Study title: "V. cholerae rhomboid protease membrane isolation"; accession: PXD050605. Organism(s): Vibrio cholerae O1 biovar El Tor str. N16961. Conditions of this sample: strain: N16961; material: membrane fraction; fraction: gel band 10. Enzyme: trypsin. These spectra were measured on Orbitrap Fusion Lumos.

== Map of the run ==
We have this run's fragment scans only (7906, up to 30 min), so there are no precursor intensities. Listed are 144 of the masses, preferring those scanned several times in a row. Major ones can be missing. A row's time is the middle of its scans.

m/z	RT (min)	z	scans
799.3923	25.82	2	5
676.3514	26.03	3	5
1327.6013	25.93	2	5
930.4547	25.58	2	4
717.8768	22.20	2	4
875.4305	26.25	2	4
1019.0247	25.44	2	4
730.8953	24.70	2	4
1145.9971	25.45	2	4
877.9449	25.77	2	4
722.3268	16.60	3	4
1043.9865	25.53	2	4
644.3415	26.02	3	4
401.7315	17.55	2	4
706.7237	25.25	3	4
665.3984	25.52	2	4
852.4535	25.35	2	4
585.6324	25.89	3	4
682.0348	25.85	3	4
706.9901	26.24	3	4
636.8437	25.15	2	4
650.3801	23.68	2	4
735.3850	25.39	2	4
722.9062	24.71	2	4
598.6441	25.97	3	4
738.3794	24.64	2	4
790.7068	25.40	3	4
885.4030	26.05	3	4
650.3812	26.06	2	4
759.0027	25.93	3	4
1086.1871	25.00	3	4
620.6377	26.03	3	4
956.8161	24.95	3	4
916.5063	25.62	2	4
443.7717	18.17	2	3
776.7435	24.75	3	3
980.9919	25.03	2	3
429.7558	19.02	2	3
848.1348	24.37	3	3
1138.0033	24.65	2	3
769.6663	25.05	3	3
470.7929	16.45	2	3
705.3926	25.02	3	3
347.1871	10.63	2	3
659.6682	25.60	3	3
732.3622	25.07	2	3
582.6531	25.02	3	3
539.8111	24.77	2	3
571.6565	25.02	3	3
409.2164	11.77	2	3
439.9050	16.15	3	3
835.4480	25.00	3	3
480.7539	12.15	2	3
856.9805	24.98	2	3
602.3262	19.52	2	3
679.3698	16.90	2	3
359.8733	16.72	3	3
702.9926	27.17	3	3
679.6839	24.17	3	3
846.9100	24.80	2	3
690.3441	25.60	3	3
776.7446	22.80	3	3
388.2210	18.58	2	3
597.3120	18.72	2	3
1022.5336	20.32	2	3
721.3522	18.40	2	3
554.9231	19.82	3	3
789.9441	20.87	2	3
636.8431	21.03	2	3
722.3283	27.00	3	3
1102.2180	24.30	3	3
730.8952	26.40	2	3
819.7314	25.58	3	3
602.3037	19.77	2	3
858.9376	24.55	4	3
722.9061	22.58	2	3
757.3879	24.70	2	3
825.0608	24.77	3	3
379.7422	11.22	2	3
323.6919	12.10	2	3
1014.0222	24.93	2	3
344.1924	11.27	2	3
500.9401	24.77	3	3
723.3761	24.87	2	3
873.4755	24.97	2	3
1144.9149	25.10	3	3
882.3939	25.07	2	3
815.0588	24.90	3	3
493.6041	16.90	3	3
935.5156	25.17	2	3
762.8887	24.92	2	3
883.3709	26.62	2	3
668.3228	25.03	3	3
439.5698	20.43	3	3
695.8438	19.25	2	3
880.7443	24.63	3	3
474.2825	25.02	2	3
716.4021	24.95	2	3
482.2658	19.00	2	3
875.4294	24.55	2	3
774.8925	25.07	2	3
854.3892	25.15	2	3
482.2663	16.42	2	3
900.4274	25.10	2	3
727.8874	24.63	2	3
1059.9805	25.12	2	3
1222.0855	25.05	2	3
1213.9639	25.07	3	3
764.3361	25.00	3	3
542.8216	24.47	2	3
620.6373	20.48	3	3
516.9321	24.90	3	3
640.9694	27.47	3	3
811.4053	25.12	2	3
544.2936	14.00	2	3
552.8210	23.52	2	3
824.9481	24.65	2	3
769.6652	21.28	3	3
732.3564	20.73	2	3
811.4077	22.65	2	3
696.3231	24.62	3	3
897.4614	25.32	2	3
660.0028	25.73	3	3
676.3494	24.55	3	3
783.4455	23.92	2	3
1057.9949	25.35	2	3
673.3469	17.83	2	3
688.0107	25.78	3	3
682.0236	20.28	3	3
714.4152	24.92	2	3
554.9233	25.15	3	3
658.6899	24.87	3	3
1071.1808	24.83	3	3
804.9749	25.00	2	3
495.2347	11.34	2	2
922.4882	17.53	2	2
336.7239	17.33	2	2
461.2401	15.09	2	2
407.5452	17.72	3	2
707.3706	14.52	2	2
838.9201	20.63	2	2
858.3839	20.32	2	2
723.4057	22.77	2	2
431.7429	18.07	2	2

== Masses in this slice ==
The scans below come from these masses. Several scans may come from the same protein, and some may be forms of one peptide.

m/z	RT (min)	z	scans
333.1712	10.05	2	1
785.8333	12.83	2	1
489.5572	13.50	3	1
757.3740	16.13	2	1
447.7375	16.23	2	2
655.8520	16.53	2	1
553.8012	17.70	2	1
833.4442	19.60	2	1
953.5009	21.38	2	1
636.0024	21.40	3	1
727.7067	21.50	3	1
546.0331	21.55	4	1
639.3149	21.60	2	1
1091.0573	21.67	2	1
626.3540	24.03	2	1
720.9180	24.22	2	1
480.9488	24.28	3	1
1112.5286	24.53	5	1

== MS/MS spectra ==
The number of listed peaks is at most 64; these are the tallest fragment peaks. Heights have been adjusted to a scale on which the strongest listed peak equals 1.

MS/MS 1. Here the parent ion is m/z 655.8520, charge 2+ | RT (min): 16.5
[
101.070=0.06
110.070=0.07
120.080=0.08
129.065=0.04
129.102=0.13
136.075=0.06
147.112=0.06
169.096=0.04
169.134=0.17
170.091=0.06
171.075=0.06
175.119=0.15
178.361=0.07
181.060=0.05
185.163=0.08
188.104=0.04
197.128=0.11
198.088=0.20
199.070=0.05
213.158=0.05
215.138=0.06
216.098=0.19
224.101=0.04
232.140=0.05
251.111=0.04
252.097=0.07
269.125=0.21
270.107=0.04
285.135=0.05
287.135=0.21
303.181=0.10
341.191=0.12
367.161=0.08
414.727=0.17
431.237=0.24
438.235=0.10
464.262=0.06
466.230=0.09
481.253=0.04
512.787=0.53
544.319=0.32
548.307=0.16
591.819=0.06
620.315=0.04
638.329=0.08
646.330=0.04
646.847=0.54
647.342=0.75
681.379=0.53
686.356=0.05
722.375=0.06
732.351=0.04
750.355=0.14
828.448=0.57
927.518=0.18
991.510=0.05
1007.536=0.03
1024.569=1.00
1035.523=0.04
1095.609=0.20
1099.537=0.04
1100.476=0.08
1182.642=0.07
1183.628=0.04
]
Interpreted peaks: [(175.12, "y1 +R"), (232.14, "y2 +G"), (303.18, "y3 +A"), (431.24, "y4 +Q"), (544.32, "y5 +I"), (681.38, "y6 +H"), (341.19, "y6^2+"), (828.45, "y7 +F"), (414.73, "y7^2+"), (927.52, "y8 +V"), (464.26, "y8^2+"), (1024.57, "y9 +P"), (512.79, "y9^2+"), (1095.61, "y10 +A"), (548.31, "y10^2+"), (1182.64, "y11 +S"), (591.82, "y11^2+"), (216.10, "b2 +QS"), (287.14, "b3 +A"), (1007.54, "y9-NH3"), (198.09, "b2-H2O"), (199.07, "b2-NH3"), (269.13, "b3-H2O"), (270.11, "b3-NH3"), (367.16, "b4-NH3"), (466.23, "b5-NH3"), (750.36, "b7-NH3"), (991.51, "b9-NH3"), (101.07, "a1"), (188.10, "a2"), (646.85, "parent-H2O^2+"), (647.34, "parent-NH3^2+"), (129.07, "int(AG)"), (169.10, "int(AP)"), (169.13, "int(PV-CO)"), (197.13, "int(PV)"), (285.14, "int(FH)"), (481.25, "int(PVFH)"), (110.07, "immonium H"), (120.08, "immonium F")]
Assignment: QSAPVFHIQAGR (99%)
Protein: Peptidoglycan binding protein CsiV (VC_1887, Q9KQW1)

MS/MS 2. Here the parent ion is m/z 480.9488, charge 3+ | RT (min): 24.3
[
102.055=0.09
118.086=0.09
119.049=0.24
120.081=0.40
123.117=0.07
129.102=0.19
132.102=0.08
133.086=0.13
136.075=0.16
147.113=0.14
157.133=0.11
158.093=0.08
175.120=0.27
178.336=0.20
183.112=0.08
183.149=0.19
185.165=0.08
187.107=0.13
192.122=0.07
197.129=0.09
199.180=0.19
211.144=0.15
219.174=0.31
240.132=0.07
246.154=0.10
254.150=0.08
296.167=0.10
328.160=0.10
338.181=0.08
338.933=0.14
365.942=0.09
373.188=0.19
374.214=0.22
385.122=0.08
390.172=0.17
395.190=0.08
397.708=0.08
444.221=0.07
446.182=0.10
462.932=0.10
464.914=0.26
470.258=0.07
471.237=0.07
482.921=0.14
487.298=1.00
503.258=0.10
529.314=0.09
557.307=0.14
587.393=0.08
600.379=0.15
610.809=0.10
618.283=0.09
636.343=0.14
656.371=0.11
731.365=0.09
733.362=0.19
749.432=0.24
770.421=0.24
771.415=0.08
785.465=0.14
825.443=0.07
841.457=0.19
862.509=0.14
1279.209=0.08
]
Interpreted peaks: [(175.12, "y1 +R"), (246.15, "y2 +A"), (374.21, "y3 +Q"), (487.30, "y4 +L"), (600.38, "y5 +I"), (785.47, "y7 +NA"), (444.22, "b4"), (557.31, "b5 +I"), (656.37, "b6 +V"), (770.42, "b7 +N"), (841.46, "b8 +A"), (158.09, "y1-NH3"), (529.31, "a5"), (373.19, "int(PFQ)"), (120.08, "immonium F")]
Assignment: APFQIVNAILQAR (99%)
Protein: UDP-N-acetylglucosamine--N-acetylmuramyl-(pentapeptide) pyrophosphoryl-undecaprenol N-acetylglucosamine transferase (murG, Q9KPG7)

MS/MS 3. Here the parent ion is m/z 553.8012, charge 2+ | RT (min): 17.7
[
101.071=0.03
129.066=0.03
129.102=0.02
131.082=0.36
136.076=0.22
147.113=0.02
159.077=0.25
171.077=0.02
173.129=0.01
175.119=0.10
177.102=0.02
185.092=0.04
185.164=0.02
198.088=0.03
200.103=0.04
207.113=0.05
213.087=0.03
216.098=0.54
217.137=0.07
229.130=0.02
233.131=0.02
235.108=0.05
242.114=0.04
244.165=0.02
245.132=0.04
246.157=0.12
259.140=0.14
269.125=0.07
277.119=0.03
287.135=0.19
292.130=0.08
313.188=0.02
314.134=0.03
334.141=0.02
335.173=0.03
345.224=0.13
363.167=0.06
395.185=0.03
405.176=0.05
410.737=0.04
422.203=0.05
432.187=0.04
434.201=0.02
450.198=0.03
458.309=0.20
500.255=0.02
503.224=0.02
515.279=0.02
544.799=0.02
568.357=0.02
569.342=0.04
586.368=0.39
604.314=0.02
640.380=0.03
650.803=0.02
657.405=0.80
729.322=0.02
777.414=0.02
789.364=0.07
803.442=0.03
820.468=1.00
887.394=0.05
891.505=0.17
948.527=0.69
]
Interpreted peaks: [(175.12, "y1 +R"), (246.16, "y2 +A"), (345.22, "y3 +V"), (458.31, "y4 +L"), (586.37, "y5 +Q"), (657.41, "y6 +A"), (820.47, "y7 +Y"), (410.74, "y7^2+"), (891.51, "y8 +A"), (948.53, "y9 +G"), (159.08, "b2 +SA"), (216.10, "b3 +G"), (287.14, "b4 +A"), (450.20, "b5 +Y"), (229.13, "y2-NH3"), (569.34, "y5-NH3"), (640.38, "y6-NH3"), (803.44, "y7-NH3"), (198.09, "b3-H2O"), (269.13, "b4-H2O"), (432.19, "b5-H2O"), (503.22, "b6-H2O"), (131.08, "a2"), (259.14, "a4"), (422.20, "a5"), (544.80, "parent-H2O^2+"), (129.07, "int(AG)"), (200.10, "int(AQ)"), (207.11, "int(AY-CO)"), (235.11, "int(AY)"), (292.13, "int(GAY)"), (313.19, "int(AQL)"), (363.17, "int(YAQ)"), (434.20, "int(AYAQ)"), (101.07, "immonium Q"), (136.08, "immonium Y")]
Assignment: SAGAYAQLVAR (99%)
Protein: Large ribosomal subunit protein uL2 (rplB, Q9KNY7)

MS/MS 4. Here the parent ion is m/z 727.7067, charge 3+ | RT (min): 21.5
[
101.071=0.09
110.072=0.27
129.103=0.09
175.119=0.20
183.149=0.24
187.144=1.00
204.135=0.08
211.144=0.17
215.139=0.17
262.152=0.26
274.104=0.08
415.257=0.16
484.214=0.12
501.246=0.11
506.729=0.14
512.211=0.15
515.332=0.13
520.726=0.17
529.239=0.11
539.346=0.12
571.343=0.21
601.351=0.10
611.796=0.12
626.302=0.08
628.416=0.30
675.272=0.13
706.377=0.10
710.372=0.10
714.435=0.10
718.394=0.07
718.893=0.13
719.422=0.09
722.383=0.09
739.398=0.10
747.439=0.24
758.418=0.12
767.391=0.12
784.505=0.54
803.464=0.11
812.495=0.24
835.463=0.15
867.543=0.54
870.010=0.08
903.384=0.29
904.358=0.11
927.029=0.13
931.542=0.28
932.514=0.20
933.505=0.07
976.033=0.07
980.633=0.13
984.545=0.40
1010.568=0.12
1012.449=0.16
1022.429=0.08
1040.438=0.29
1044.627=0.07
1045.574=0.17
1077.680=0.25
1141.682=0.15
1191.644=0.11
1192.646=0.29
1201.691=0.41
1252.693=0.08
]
Interpreted peaks: [(175.12, "y1 +R"), (515.33, "y4 +IQV"), (628.42, "y5 +I"), (784.51, "y7 +GV"), (931.54, "y8 +M(+15.99)"), (1044.63, "y9 +L"), (1141.68, "y10 +P"), (571.34, "y10^2+"), (835.46, "y14^2+"), (274.10, "b3 +SGE"), (512.21, "b5 +TH"), (675.27, "b6 +Y"), (903.38, "b8 +LD"), (1040.44, "b9 +H"), (520.73, "b9^2+"), (867.54, "y8-CH4SO"), (980.63, "y9-CH4SO"), (1077.68, "y10-CH4SO"), (539.35, "y10-CH4SO^2+"), (803.46, "y14-CH4SO^2+"), (1022.43, "b9-H2O"), (484.21, "a5"), (1012.45, "a9"), (706.38, "parent-CH4SO^3+"), (529.24, "int(HYLD)"), (101.07, "immonium Q"), (110.07, "immonium H")]
Assignment: SGETHYLDHPLM(+15.99)GVIIQVR (99%)
Protein: Peptidoglycan binding protein CsiV (VC_1887, Q9KQW1)

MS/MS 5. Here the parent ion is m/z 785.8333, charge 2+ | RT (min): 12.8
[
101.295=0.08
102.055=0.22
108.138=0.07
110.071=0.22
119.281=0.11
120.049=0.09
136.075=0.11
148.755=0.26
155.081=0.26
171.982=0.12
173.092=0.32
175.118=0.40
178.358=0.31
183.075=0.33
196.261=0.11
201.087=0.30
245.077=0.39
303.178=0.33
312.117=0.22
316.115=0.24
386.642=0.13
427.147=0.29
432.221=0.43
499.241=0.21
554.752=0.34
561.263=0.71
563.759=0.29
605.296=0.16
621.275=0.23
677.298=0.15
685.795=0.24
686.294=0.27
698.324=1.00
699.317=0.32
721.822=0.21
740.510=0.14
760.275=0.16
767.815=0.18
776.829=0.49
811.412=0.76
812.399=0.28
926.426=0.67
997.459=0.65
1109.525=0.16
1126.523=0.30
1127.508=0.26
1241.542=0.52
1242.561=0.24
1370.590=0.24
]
Interpreted peaks: [(175.12, "y1 +R"), (303.18, "y3 +GA"), (432.22, "y4 +E"), (561.26, "y5 +E"), (698.32, "y6 +H"), (811.41, "y7 +L"), (926.43, "y8 +D"), (997.46, "y9 +A"), (499.24, "y9^2+"), (1126.52, "y10 +E"), (563.76, "y10^2+"), (1241.54, "y11 +D"), (621.28, "y11^2+"), (1370.59, "y12 +E"), (685.80, "y12^2+"), (201.09, "b2 +EA"), (760.28, "b7"), (554.75, "y10-H2O^2+"), (183.08, "b2-H2O"), (312.12, "b3-H2O"), (427.15, "b4-H2O"), (102.06, "a1"), (173.09, "a2"), (776.83, "parent-H2O^2+"), (245.08, "int(ED)"), (316.12, "int(AED)"), (110.07, "immonium H"), (686.29, "y12^2+ M+1")]
Assignment: EAEDEADLHEEGAR (99%)
Protein: Translation initiation factor IF-2 (infB, Q9KU80)

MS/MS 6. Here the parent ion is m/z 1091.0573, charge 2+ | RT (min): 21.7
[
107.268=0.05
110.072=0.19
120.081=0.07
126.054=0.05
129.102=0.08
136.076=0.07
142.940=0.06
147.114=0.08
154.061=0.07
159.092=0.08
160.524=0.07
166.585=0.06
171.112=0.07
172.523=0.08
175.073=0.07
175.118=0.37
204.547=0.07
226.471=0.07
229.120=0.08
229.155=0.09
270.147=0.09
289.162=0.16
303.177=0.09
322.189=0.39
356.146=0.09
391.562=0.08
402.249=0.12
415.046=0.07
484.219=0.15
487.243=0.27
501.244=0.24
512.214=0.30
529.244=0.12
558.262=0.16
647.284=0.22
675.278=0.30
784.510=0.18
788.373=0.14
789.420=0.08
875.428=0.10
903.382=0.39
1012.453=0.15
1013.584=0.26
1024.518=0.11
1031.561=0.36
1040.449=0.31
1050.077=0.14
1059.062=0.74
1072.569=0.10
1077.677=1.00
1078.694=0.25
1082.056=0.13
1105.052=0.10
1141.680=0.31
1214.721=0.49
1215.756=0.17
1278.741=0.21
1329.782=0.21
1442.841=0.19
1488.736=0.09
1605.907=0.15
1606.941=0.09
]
The same neutral mass as scan 4, in a different charge state and at about the same time. The peaks in common include that scan's b5, b6, b8, b9, y1, y7 and y10.
Interpreted peaks: [(175.12, "y1 +R"), (402.25, "y3 +QV"), (784.51, "y7"), (1141.68, "y10 +PLM(+15.99)"), (1278.74, "y11 +H"), (512.21, "b5"), (675.28, "b6 +Y"), (903.38, "b8 +LD"), (1040.45, "b9 +H"), (1077.68, "y10-CH4SO"), (484.22, "a5"), (647.28, "a6"), (1012.45, "a9"), (1059.06, "parent-CH4SO^2+"), (1082.06, "parent-H2O^2+"), (529.24, "int(HYLD)"), (110.07, "immonium H"), (136.08, "immonium Y")]
Assignment: SGETHYLDHPLM(+15.99)GVIIQVR (90%)
Protein: Peptidoglycan binding protein CsiV (VC_1887, Q9KQW1)

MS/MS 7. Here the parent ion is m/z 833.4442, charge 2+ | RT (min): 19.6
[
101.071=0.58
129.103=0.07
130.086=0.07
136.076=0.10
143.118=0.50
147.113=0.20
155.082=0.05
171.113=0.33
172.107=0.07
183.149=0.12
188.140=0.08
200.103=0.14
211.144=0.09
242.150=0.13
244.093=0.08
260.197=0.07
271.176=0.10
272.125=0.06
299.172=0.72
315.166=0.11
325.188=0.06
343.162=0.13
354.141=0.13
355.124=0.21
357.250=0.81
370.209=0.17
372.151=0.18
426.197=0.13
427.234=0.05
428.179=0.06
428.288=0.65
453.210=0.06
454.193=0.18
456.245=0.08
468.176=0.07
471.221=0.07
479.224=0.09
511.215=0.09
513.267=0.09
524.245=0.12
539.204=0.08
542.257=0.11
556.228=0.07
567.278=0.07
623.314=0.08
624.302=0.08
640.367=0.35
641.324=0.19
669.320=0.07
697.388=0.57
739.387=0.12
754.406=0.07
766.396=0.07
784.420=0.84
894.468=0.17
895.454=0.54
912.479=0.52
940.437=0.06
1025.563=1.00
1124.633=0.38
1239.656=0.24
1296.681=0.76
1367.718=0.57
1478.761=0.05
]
Interpreted peaks: [(147.11, "y1 +K"), (260.20, "y2 +I"), (357.25, "y3 +P"), (428.29, "y4 +A"), (640.37, "y6 +PD"), (697.39, "y7 +G"), (784.42, "y8 +S"), (912.48, "y9 +Q"), (1025.56, "y10 +I"), (1124.63, "y11 +V"), (1239.66, "y12 +D"), (1296.68, "y13 +G"), (1367.72, "y14 +A"), (171.11, "b2 +GL"), (299.17, "b3 +Q"), (370.21, "b4 +A"), (427.23, "b5 +G"), (542.26, "b6 +D"), (641.32, "b7 +V"), (754.41, "b8 +I"), (129.10, "y1-H2O"), (130.09, "y1-NH3"), (894.47, "y9-H2O"), (895.45, "y9-NH3"), (1478.76, "y15-NH3"), (739.39, "y15-H2O^2+"), (524.25, "b6-H2O"), (623.31, "b7-H2O"), (624.30, "b7-NH3"), (143.12, "a2"), (271.18, "a3"), (155.08, "int(GP)"), (172.11, "int(QA-CO)"), (183.15, "int(PI-CO)"), (200.10, "int(QA)"), (211.14, "int(PI)"), (242.15, "int(LQ)"), (244.09, "int(AGD)"), (272.13, "int(GDV)"), (343.16, "int(AGDV)"), (372.15, "int(QAGD)"), (456.25, "int(DVIQ)"), (101.07, "immonium Q")]
Assignment: GLQAGDVIQSGPDAPIK (99%)
Protein: Large ribosomal subunit protein uL2 (rplB, Q9KNY7)

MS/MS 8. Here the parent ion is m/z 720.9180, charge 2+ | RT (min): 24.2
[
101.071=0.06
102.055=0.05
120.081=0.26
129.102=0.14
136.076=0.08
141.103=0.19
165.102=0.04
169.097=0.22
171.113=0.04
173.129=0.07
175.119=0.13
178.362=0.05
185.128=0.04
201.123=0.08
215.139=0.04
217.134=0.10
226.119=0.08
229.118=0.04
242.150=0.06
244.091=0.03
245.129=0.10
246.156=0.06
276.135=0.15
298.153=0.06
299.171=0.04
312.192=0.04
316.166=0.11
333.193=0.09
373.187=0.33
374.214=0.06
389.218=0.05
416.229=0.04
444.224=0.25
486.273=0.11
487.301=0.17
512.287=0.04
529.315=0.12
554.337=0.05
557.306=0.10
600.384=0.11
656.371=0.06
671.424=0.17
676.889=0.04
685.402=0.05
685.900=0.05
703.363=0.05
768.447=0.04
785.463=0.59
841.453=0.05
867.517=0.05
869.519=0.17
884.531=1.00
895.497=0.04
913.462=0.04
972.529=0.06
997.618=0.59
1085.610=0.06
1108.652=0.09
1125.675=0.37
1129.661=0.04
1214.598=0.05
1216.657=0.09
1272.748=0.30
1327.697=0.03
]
Same neutral mass as scan 2, at another charge and at about the same time. The peaks in common include that scan's b6, b8, y1, y2, y3, y4, y5 and y7.
Interpreted peaks: [(175.12, "y1 +R"), (246.16, "y2 +A"), (374.21, "y3 +Q"), (487.30, "y4 +L"), (600.38, "y5 +I"), (671.42, "y6 +A"), (785.46, "y7 +N"), (884.53, "y8 +V"), (997.62, "y9 +I"), (1125.68, "y10 +Q"), (1272.75, "y11 +F"), (685.40, "y12^2+ +P"), (169.10, "b2 +AP"), (316.17, "b3 +F"), (444.22, "b4 +Q"), (557.31, "b5 +I"), (656.37, "b6 +V"), (841.45, "b8 +NA"), (1108.65, "y10-NH3"), (676.89, "y12-NH3^2+"), (298.15, "b3-H2O"), (141.10, "a2"), (416.23, "a4"), (529.32, "a5"), (185.13, "int(AI)"), (217.13, "int(PF-CO)"), (242.15, "int(QI)"), (245.13, "int(PF)"), (276.14, "int(FQ)"), (299.17, "int(NAI)"), (373.19, "int(PFQ)"), (389.22, "int(FQI)"), (486.27, "int(PFQI)"), (101.07, "immonium Q"), (120.08, "immonium F"), (685.90, "y12^2+ M+1")]
Assignment: APFQIVNAILQAR (99%)
Protein: UDP-N-acetylglucosamine--N-acetylmuramyl-(pentapeptide) pyrophosphoryl-undecaprenol N-acetylglucosamine transferase (murG, Q9KPG7)

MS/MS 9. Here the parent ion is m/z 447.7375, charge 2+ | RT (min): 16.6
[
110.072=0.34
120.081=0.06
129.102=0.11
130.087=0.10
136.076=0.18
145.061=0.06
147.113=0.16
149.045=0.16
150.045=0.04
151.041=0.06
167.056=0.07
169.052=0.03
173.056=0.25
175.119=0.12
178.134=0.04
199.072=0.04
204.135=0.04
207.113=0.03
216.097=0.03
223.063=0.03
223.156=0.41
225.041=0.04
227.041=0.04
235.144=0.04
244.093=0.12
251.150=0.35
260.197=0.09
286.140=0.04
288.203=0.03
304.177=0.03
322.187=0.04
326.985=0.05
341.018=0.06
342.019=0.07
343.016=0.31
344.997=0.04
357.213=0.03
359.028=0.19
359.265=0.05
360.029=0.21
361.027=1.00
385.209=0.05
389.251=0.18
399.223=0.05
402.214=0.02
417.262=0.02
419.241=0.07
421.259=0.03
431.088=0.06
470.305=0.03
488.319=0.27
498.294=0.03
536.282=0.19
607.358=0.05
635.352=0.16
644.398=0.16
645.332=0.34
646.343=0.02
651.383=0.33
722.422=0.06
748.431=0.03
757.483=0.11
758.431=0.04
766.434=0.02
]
Interpreted peaks: [(175.12, "y1 +R"), (288.20, "y2 +L"), (389.25, "y3 +T"), (488.32, "y4 +V"), (651.38, "y5 +Y"), (722.42, "y6 +A"), (173.06, "b2 +DG"), (244.09, "b3 +A"), (470.31, "y4-H2O"), (145.06, "a2"), (216.10, "a3"), (136.08, "immonium Y")]
Assignment: DGAYVTLR (99%)
Protein: Large ribosomal subunit protein uL2 (rplB, Q9KNY7)

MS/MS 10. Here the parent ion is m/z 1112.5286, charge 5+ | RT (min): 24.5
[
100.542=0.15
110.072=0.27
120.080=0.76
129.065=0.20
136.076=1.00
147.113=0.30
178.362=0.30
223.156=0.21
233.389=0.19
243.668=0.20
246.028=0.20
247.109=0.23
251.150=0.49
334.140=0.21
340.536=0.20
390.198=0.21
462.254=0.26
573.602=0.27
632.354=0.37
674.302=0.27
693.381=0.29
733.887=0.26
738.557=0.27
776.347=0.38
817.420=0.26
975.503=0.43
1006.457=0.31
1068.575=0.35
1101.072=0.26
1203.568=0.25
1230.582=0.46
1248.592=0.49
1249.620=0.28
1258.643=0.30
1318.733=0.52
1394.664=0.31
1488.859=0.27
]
Interpreted peaks: none made
Assignment: unknown

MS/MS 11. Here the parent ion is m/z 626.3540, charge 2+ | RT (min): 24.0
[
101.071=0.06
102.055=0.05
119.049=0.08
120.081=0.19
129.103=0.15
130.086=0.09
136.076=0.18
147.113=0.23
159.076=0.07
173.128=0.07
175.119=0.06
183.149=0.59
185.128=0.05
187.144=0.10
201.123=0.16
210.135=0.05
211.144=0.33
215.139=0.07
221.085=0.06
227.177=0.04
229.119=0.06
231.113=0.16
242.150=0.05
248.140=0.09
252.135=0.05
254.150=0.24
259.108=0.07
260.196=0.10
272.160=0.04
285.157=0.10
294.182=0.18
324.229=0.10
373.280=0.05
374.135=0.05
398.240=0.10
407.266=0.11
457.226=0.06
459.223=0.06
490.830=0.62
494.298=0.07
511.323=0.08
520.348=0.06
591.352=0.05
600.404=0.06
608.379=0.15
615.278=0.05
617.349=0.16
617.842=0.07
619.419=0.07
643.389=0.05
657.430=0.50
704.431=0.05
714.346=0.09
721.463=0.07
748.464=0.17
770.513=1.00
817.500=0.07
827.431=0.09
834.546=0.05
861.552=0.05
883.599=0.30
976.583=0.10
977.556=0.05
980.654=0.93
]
Interpreted peaks: [(147.11, "y1 +K"), (294.18, "y2 +F"), (407.27, "y3 +I"), (520.35, "y4 +I"), (619.42, "y5 +V"), (748.46, "y6 +E"), (861.55, "y7 +I"), (976.58, "y8 +D"), (129.10, "y1-H2O"), (130.09, "y1-NH3"), (259.11, "b2-NH3"), (374.14, "b3-NH3"), (615.28, "b5-H2O"), (714.35, "b6-H2O"), (827.43, "b7-H2O"), (101.07, "a1"), (248.14, "a2"), (617.35, "parent-H2O^2+"), (617.84, "parent-NH3^2+"), (102.06, "immonium E"), (120.08, "immonium F")]
Assignment: QFDIEVIIFK (99%)
Protein: Peptidoglycan binding protein CsiV (VC_1887, Q9KQW1)
Apparently also in the isolation window: ASLPILGNLLLK, charge 2, m/z 626.41; its peaks: b2 159.08, y2 260.20, b3 272.16, y3 373.28, y5 600.40, y6 657.43, y7 770.51, y8 883.60, y9 980.65

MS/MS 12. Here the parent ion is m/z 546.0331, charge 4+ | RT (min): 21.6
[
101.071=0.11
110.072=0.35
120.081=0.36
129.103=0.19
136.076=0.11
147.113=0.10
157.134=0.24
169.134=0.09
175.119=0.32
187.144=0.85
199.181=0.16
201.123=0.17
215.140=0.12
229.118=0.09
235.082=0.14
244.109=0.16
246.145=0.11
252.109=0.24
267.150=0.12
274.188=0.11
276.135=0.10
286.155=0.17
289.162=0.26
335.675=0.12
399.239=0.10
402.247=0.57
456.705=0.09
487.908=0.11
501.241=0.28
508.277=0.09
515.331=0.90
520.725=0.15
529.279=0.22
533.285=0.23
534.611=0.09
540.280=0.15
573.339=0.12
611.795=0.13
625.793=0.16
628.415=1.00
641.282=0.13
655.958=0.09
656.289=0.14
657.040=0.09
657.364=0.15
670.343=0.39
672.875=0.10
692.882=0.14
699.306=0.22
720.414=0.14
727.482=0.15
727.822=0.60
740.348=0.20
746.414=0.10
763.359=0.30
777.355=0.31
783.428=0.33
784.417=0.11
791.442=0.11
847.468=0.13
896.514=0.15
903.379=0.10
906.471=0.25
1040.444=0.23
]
The same neutral mass as scan 6, in a different charge state and at about the same time. Shared peaks include scan 6's b8, b9, y1 and y3.
Interpreted peaks: [(175.12, "y1 +R"), (274.19, "y2 +V"), (402.25, "y3 +Q"), (515.33, "y4 +I"), (628.42, "y5 +I"), (727.48, "y6 +V"), (903.38, "b8"), (1040.44, "b9 +H"), (520.73, "b9^2+"), (625.79, "b11^2+ +PL"), (699.31, "b12^2+ +M(+15.99)"), (727.82, "b13^2+ +G"), (777.36, "b14^2+ +V"), (101.07, "immonium Q"), (110.07, "immonium H"), (136.08, "immonium Y")]
Assignment: SGETHYLDHPLM(+15.99)GVIIQVR (99%)
Protein: Peptidoglycan binding protein CsiV (VC_1887, Q9KQW1)

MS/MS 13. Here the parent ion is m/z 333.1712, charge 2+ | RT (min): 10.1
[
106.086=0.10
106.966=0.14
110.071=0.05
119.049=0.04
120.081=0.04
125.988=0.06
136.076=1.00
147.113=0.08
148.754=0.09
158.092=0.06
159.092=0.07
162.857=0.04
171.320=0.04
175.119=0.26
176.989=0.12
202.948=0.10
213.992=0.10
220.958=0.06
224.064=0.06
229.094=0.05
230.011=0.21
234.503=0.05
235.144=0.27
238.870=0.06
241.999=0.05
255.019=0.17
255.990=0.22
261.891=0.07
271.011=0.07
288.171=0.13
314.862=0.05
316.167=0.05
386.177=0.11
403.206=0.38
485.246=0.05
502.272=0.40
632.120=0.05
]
Interpreted peaks: none made
Assignment: no confident match

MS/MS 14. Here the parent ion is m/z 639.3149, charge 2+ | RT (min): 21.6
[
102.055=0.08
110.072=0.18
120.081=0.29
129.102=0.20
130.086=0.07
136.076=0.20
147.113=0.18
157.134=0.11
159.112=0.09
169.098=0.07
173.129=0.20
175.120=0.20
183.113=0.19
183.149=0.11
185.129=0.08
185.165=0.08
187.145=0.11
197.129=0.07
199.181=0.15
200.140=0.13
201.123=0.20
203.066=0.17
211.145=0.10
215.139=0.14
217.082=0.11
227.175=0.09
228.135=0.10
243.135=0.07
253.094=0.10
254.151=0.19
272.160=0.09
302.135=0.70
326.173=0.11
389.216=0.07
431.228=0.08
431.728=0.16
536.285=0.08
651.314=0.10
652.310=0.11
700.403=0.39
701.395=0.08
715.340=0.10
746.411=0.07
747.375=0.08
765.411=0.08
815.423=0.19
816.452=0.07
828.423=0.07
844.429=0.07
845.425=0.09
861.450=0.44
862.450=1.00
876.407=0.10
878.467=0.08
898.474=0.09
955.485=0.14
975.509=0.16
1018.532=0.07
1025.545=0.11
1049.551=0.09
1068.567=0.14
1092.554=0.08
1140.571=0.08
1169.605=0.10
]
Interpreted peaks: [(175.12, "y1 +R"), (878.47, "y8"), (1025.55, "y9 +F"), (1140.57, "y10 +D"), (253.09, "b2 +HD"), (861.45, "y8-NH3"), (431.23, "y8-NH3^2+"), (102.06, "immonium E"), (110.07, "immonium H"), (120.08, "immonium F")]
Assignment: HDFASLGEVFR (55%)
Protein: Ferritin (VC_0078, Q9KVR1), if the peptide is right

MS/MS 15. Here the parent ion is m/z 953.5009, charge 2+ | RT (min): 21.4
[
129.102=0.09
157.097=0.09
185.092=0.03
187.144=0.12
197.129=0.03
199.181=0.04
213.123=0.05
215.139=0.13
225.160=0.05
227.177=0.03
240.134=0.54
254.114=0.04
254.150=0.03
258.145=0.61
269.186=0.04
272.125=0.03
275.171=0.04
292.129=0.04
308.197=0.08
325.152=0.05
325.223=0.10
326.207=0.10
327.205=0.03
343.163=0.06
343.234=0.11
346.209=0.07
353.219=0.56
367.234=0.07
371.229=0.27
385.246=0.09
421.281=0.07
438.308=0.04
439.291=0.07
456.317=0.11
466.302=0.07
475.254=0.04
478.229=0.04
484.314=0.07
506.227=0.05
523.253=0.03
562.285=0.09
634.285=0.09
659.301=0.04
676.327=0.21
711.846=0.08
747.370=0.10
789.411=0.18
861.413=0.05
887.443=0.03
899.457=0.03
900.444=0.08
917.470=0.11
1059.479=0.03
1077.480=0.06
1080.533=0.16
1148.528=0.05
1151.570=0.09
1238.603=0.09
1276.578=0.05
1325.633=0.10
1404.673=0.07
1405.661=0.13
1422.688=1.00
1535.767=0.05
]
Interpreted peaks: [(275.17, "y2 +QK"), (346.21, "y3 +A"), (475.25, "y4 +E"), (562.29, "y5 +S"), (676.33, "y6 +N"), (789.41, "y7 +L"), (917.47, "y8 +Q"), (1080.53, "y9 +Y"), (1151.57, "y10 +A"), (1238.60, "y11 +S"), (1325.63, "y12 +S"), (1422.69, "y13 +P"), (711.85, "y13^2+"), (1535.77, "y14 +L"), (157.10, "b2 +GV"), (258.15, "b3 +T"), (371.23, "b4 +L"), (484.31, "b5 +L"), (659.30, "y6-NH3"), (899.46, "y8-H2O"), (900.44, "y8-NH3"), (1404.67, "y13-H2O"), (1405.66, "y13-NH3"), (240.13, "b3-H2O"), (353.22, "b4-H2O"), (466.30, "b5-H2O"), (129.10, "a2"), (343.23, "a4"), (456.32, "a5"), (185.09, "int(PS)"), (187.14, "int(TL-CO)"), (197.13, "int(TL-H2O)"), (199.18, "int(LL-CO)"), (215.14, "int(TL)"), (227.18, "int(LL)"), (254.11, "int(PSS-H2O)"), (272.13, "int(PSS)"), (292.13, "int(YQ)"), (343.16, "int(PSSA)"), (506.23, "int(PSSAY)"), (634.29, "int(PSSAYQ)")]
Assignment: GVTLLPSSAYQLNSEAQK (99%)
Protein: Peptidoglycan binding protein CsiV (VC_1887, Q9KQW1)

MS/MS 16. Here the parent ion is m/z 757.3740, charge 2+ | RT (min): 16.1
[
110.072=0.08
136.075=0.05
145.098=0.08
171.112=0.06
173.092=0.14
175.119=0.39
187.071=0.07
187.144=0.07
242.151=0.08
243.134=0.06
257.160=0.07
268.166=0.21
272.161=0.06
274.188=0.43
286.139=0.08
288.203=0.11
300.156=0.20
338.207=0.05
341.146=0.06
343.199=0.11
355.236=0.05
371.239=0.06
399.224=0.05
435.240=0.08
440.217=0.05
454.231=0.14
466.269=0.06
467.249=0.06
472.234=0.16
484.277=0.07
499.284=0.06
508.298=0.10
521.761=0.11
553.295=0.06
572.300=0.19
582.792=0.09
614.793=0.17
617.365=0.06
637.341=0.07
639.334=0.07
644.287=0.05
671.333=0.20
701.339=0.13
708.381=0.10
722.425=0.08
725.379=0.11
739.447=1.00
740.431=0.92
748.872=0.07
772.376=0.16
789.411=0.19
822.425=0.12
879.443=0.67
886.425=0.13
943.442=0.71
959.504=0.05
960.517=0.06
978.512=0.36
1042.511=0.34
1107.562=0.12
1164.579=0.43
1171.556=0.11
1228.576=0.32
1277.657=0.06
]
Interpreted peaks: [(175.12, "y1 +R"), (288.20, "y2 +L"), (435.24, "y3 +M(+15.99)"), (572.30, "y4 +H"), (701.34, "y5 +E"), (772.38, "y6 +A"), (886.43, "y7 +N"), (943.44, "y8 +G"), (1042.51, "y9 +V"), (521.76, "y9^2+"), (1171.56, "y10 +E"), (1228.58, "y11 +G"), (614.79, "y11^2+"), (671.33, "y12^2+ +I"), (173.09, "b2 +AT"), (343.20, "b4 +IG"), (472.23, "b5 +E"), (371.24, "y3-CH4SO"), (508.30, "y4-CH4SO"), (637.34, "y5-CH4SO"), (708.38, "y6-CH4SO"), (822.43, "y7-CH4SO"), (879.44, "y8-CH4SO"), (978.51, "y9-CH4SO"), (1107.56, "y10-CH4SO"), (1164.58, "y11-CH4SO"), (582.79, "y11-CH4SO^2+"), (1277.66, "y12-CH4SO"), (639.33, "y12-CH4SO^2+"), (268.17, "b3-H2O"), (454.23, "b5-H2O"), (553.30, "b6-H2O"), (145.10, "a2"), (725.38, "parent-CH4SO^2+"), (748.87, "parent-NH3^2+"), (272.16, "int(TIG)"), (286.14, "int(GEV)"), (300.16, "int(IGE)"), (399.22, "int(IGEV)"), (110.07, "immonium H")]
Assignment: ATIGEVGNAEHM(+15.99)LR (99%)
Protein: Large ribosomal subunit protein uL2 (rplB, Q9KNY7)

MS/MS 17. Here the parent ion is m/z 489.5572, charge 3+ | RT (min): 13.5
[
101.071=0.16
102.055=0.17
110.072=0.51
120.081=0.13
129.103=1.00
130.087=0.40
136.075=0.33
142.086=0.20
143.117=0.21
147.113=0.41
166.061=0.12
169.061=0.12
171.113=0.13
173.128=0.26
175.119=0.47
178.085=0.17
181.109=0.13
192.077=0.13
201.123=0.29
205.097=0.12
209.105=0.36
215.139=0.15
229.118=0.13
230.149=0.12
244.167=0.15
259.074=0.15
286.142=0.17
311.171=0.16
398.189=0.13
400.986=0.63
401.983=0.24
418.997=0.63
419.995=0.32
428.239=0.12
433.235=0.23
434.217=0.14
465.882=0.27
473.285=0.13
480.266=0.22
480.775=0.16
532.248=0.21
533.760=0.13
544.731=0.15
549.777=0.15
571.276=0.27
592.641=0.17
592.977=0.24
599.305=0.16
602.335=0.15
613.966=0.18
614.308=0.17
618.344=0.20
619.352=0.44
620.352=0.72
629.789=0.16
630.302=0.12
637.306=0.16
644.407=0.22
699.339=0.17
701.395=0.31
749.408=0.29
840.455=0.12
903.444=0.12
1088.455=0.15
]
Interpreted peaks: [(175.12, "y1 +R"), (434.22, "y3 +MQ"), (571.28, "y4 +H"), (286.14, "y4^2+"), (699.34, "y5 +Q"), (1088.46, "y8 +EEM"), (544.73, "y8^2+"), (629.79, "y10^2+ +AV"), (465.88, "y11^3+ +H"), (209.11, "b2 +AH"), (637.31, "b6"), (181.11, "a2"), (101.07, "immonium Q"), (102.06, "immonium E"), (110.07, "immonium H")]
Assignment: AHAVEEMQHMQR (99%)
Protein: Ferritin (VC_0078, Q9KVR1)

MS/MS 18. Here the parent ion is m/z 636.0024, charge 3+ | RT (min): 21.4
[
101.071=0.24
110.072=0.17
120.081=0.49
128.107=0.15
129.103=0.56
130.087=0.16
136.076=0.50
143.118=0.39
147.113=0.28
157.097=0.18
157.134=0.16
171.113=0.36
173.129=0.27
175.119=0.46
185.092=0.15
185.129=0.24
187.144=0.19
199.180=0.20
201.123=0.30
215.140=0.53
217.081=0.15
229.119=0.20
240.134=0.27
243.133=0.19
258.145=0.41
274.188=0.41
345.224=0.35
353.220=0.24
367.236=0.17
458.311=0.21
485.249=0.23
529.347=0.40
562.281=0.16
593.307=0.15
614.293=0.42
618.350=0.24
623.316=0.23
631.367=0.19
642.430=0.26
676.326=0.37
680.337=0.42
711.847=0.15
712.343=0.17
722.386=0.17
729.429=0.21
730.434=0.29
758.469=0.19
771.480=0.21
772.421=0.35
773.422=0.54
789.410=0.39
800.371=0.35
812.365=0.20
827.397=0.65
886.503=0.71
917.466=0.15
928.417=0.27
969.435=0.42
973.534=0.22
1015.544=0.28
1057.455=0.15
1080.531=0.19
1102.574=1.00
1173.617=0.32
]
The same neutral mass as scan 15, at another charge and at about the same time. Recurring here: that scan's b2, b3, y5, y6, y7, y8, y9 and y13^2+.
Interpreted peaks: [(147.11, "y1 +K"), (562.28, "y5"), (676.33, "y6 +N"), (789.41, "y7 +L"), (917.47, "y8 +Q"), (1080.53, "y9 +Y"), (711.85, "y13^2+"), (157.10, "b2 +GV"), (258.15, "b3 +T"), (130.09, "y1-NH3"), (240.13, "b3-H2O"), (353.22, "b4-H2O"), (129.10, "a2"), (101.07, "immonium Q"), (136.08, "immonium Y"), (712.34, "y13^2+ M+1")]
Assignment: GVTLLPSSAYQLNSEAQK (99%)
Protein: Peptidoglycan binding protein CsiV (VC_1887, Q9KQW1)
Apparently also in the isolation window: VASEDELAIGLR, charge 2, m/z 636.84; its peaks: b2 171.11, y1 175.12, y3 345.22, y4 458.31, y5 529.35, y6 642.43, y8 886.50, y9 1015.54, y10 1102.57, y11 1173.62

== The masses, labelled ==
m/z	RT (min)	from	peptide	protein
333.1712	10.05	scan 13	no label	-
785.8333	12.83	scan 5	EAEDEADLHEEGAR	infB
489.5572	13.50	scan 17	AHAVEEMQHMQR	Ferritin (Q9KVR1)
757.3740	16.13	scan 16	ATIGEVGNAEHM(+15.99)LR	rplB
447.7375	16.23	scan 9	DGAYVTLR	rplB
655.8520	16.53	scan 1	QSAPVFHIQAGR	Peptidoglycan binding protein CsiV (Q9KQW1)
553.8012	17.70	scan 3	SAGAYAQLVAR	rplB
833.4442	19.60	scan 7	GLQAGDVIQSGPDAPIK	rplB
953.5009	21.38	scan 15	GVTLLPSSAYQLNSEAQK	Peptidoglycan binding protein CsiV (Q9KQW1)
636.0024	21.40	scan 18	GVTLLPSSAYQLNSEAQK	Peptidoglycan binding protein CsiV (Q9KQW1)
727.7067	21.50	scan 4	SGETHYLDHPLM(+15.99)GVIIQVR	Peptidoglycan binding protein CsiV (Q9KQW1)
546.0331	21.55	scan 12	SGETHYLDHPLM(+15.99)GVIIQVR	Peptidoglycan binding protein CsiV (Q9KQW1)
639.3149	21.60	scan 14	HDFASLGEVFR (uncertain)	Ferritin (Q9KVR1), if the peptide is right
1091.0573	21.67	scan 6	SGETHYLDHPLM(+15.99)GVIIQVR	Peptidoglycan binding protein CsiV (Q9KQW1)
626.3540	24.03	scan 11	QFDIEVIIFK	Peptidoglycan binding protein CsiV (Q9KQW1)
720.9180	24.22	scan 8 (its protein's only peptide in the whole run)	APFQIVNAILQAR	murG (rests on one peptide)
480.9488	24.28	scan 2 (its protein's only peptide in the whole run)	APFQIVNAILQAR	murG (rests on one peptide)
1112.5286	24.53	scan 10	no label	-

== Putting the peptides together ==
- Scans 1, 4, 6, 11, 12, 15 and 18: 4 peptides of Peptidoglycan binding protein CsiV (VC_1887, Q9KQW1). These scans cover residues 33-42, 79-96, 119-130 and 244-262 of its 266 residues.
- Scans 3, 7, 9 and 16: 4 peptides of Large ribosomal subunit protein uL2 (rplB, Q9KNY7). These scans cover residues 109-125, 157-175 and 190-203 of its 274 residues.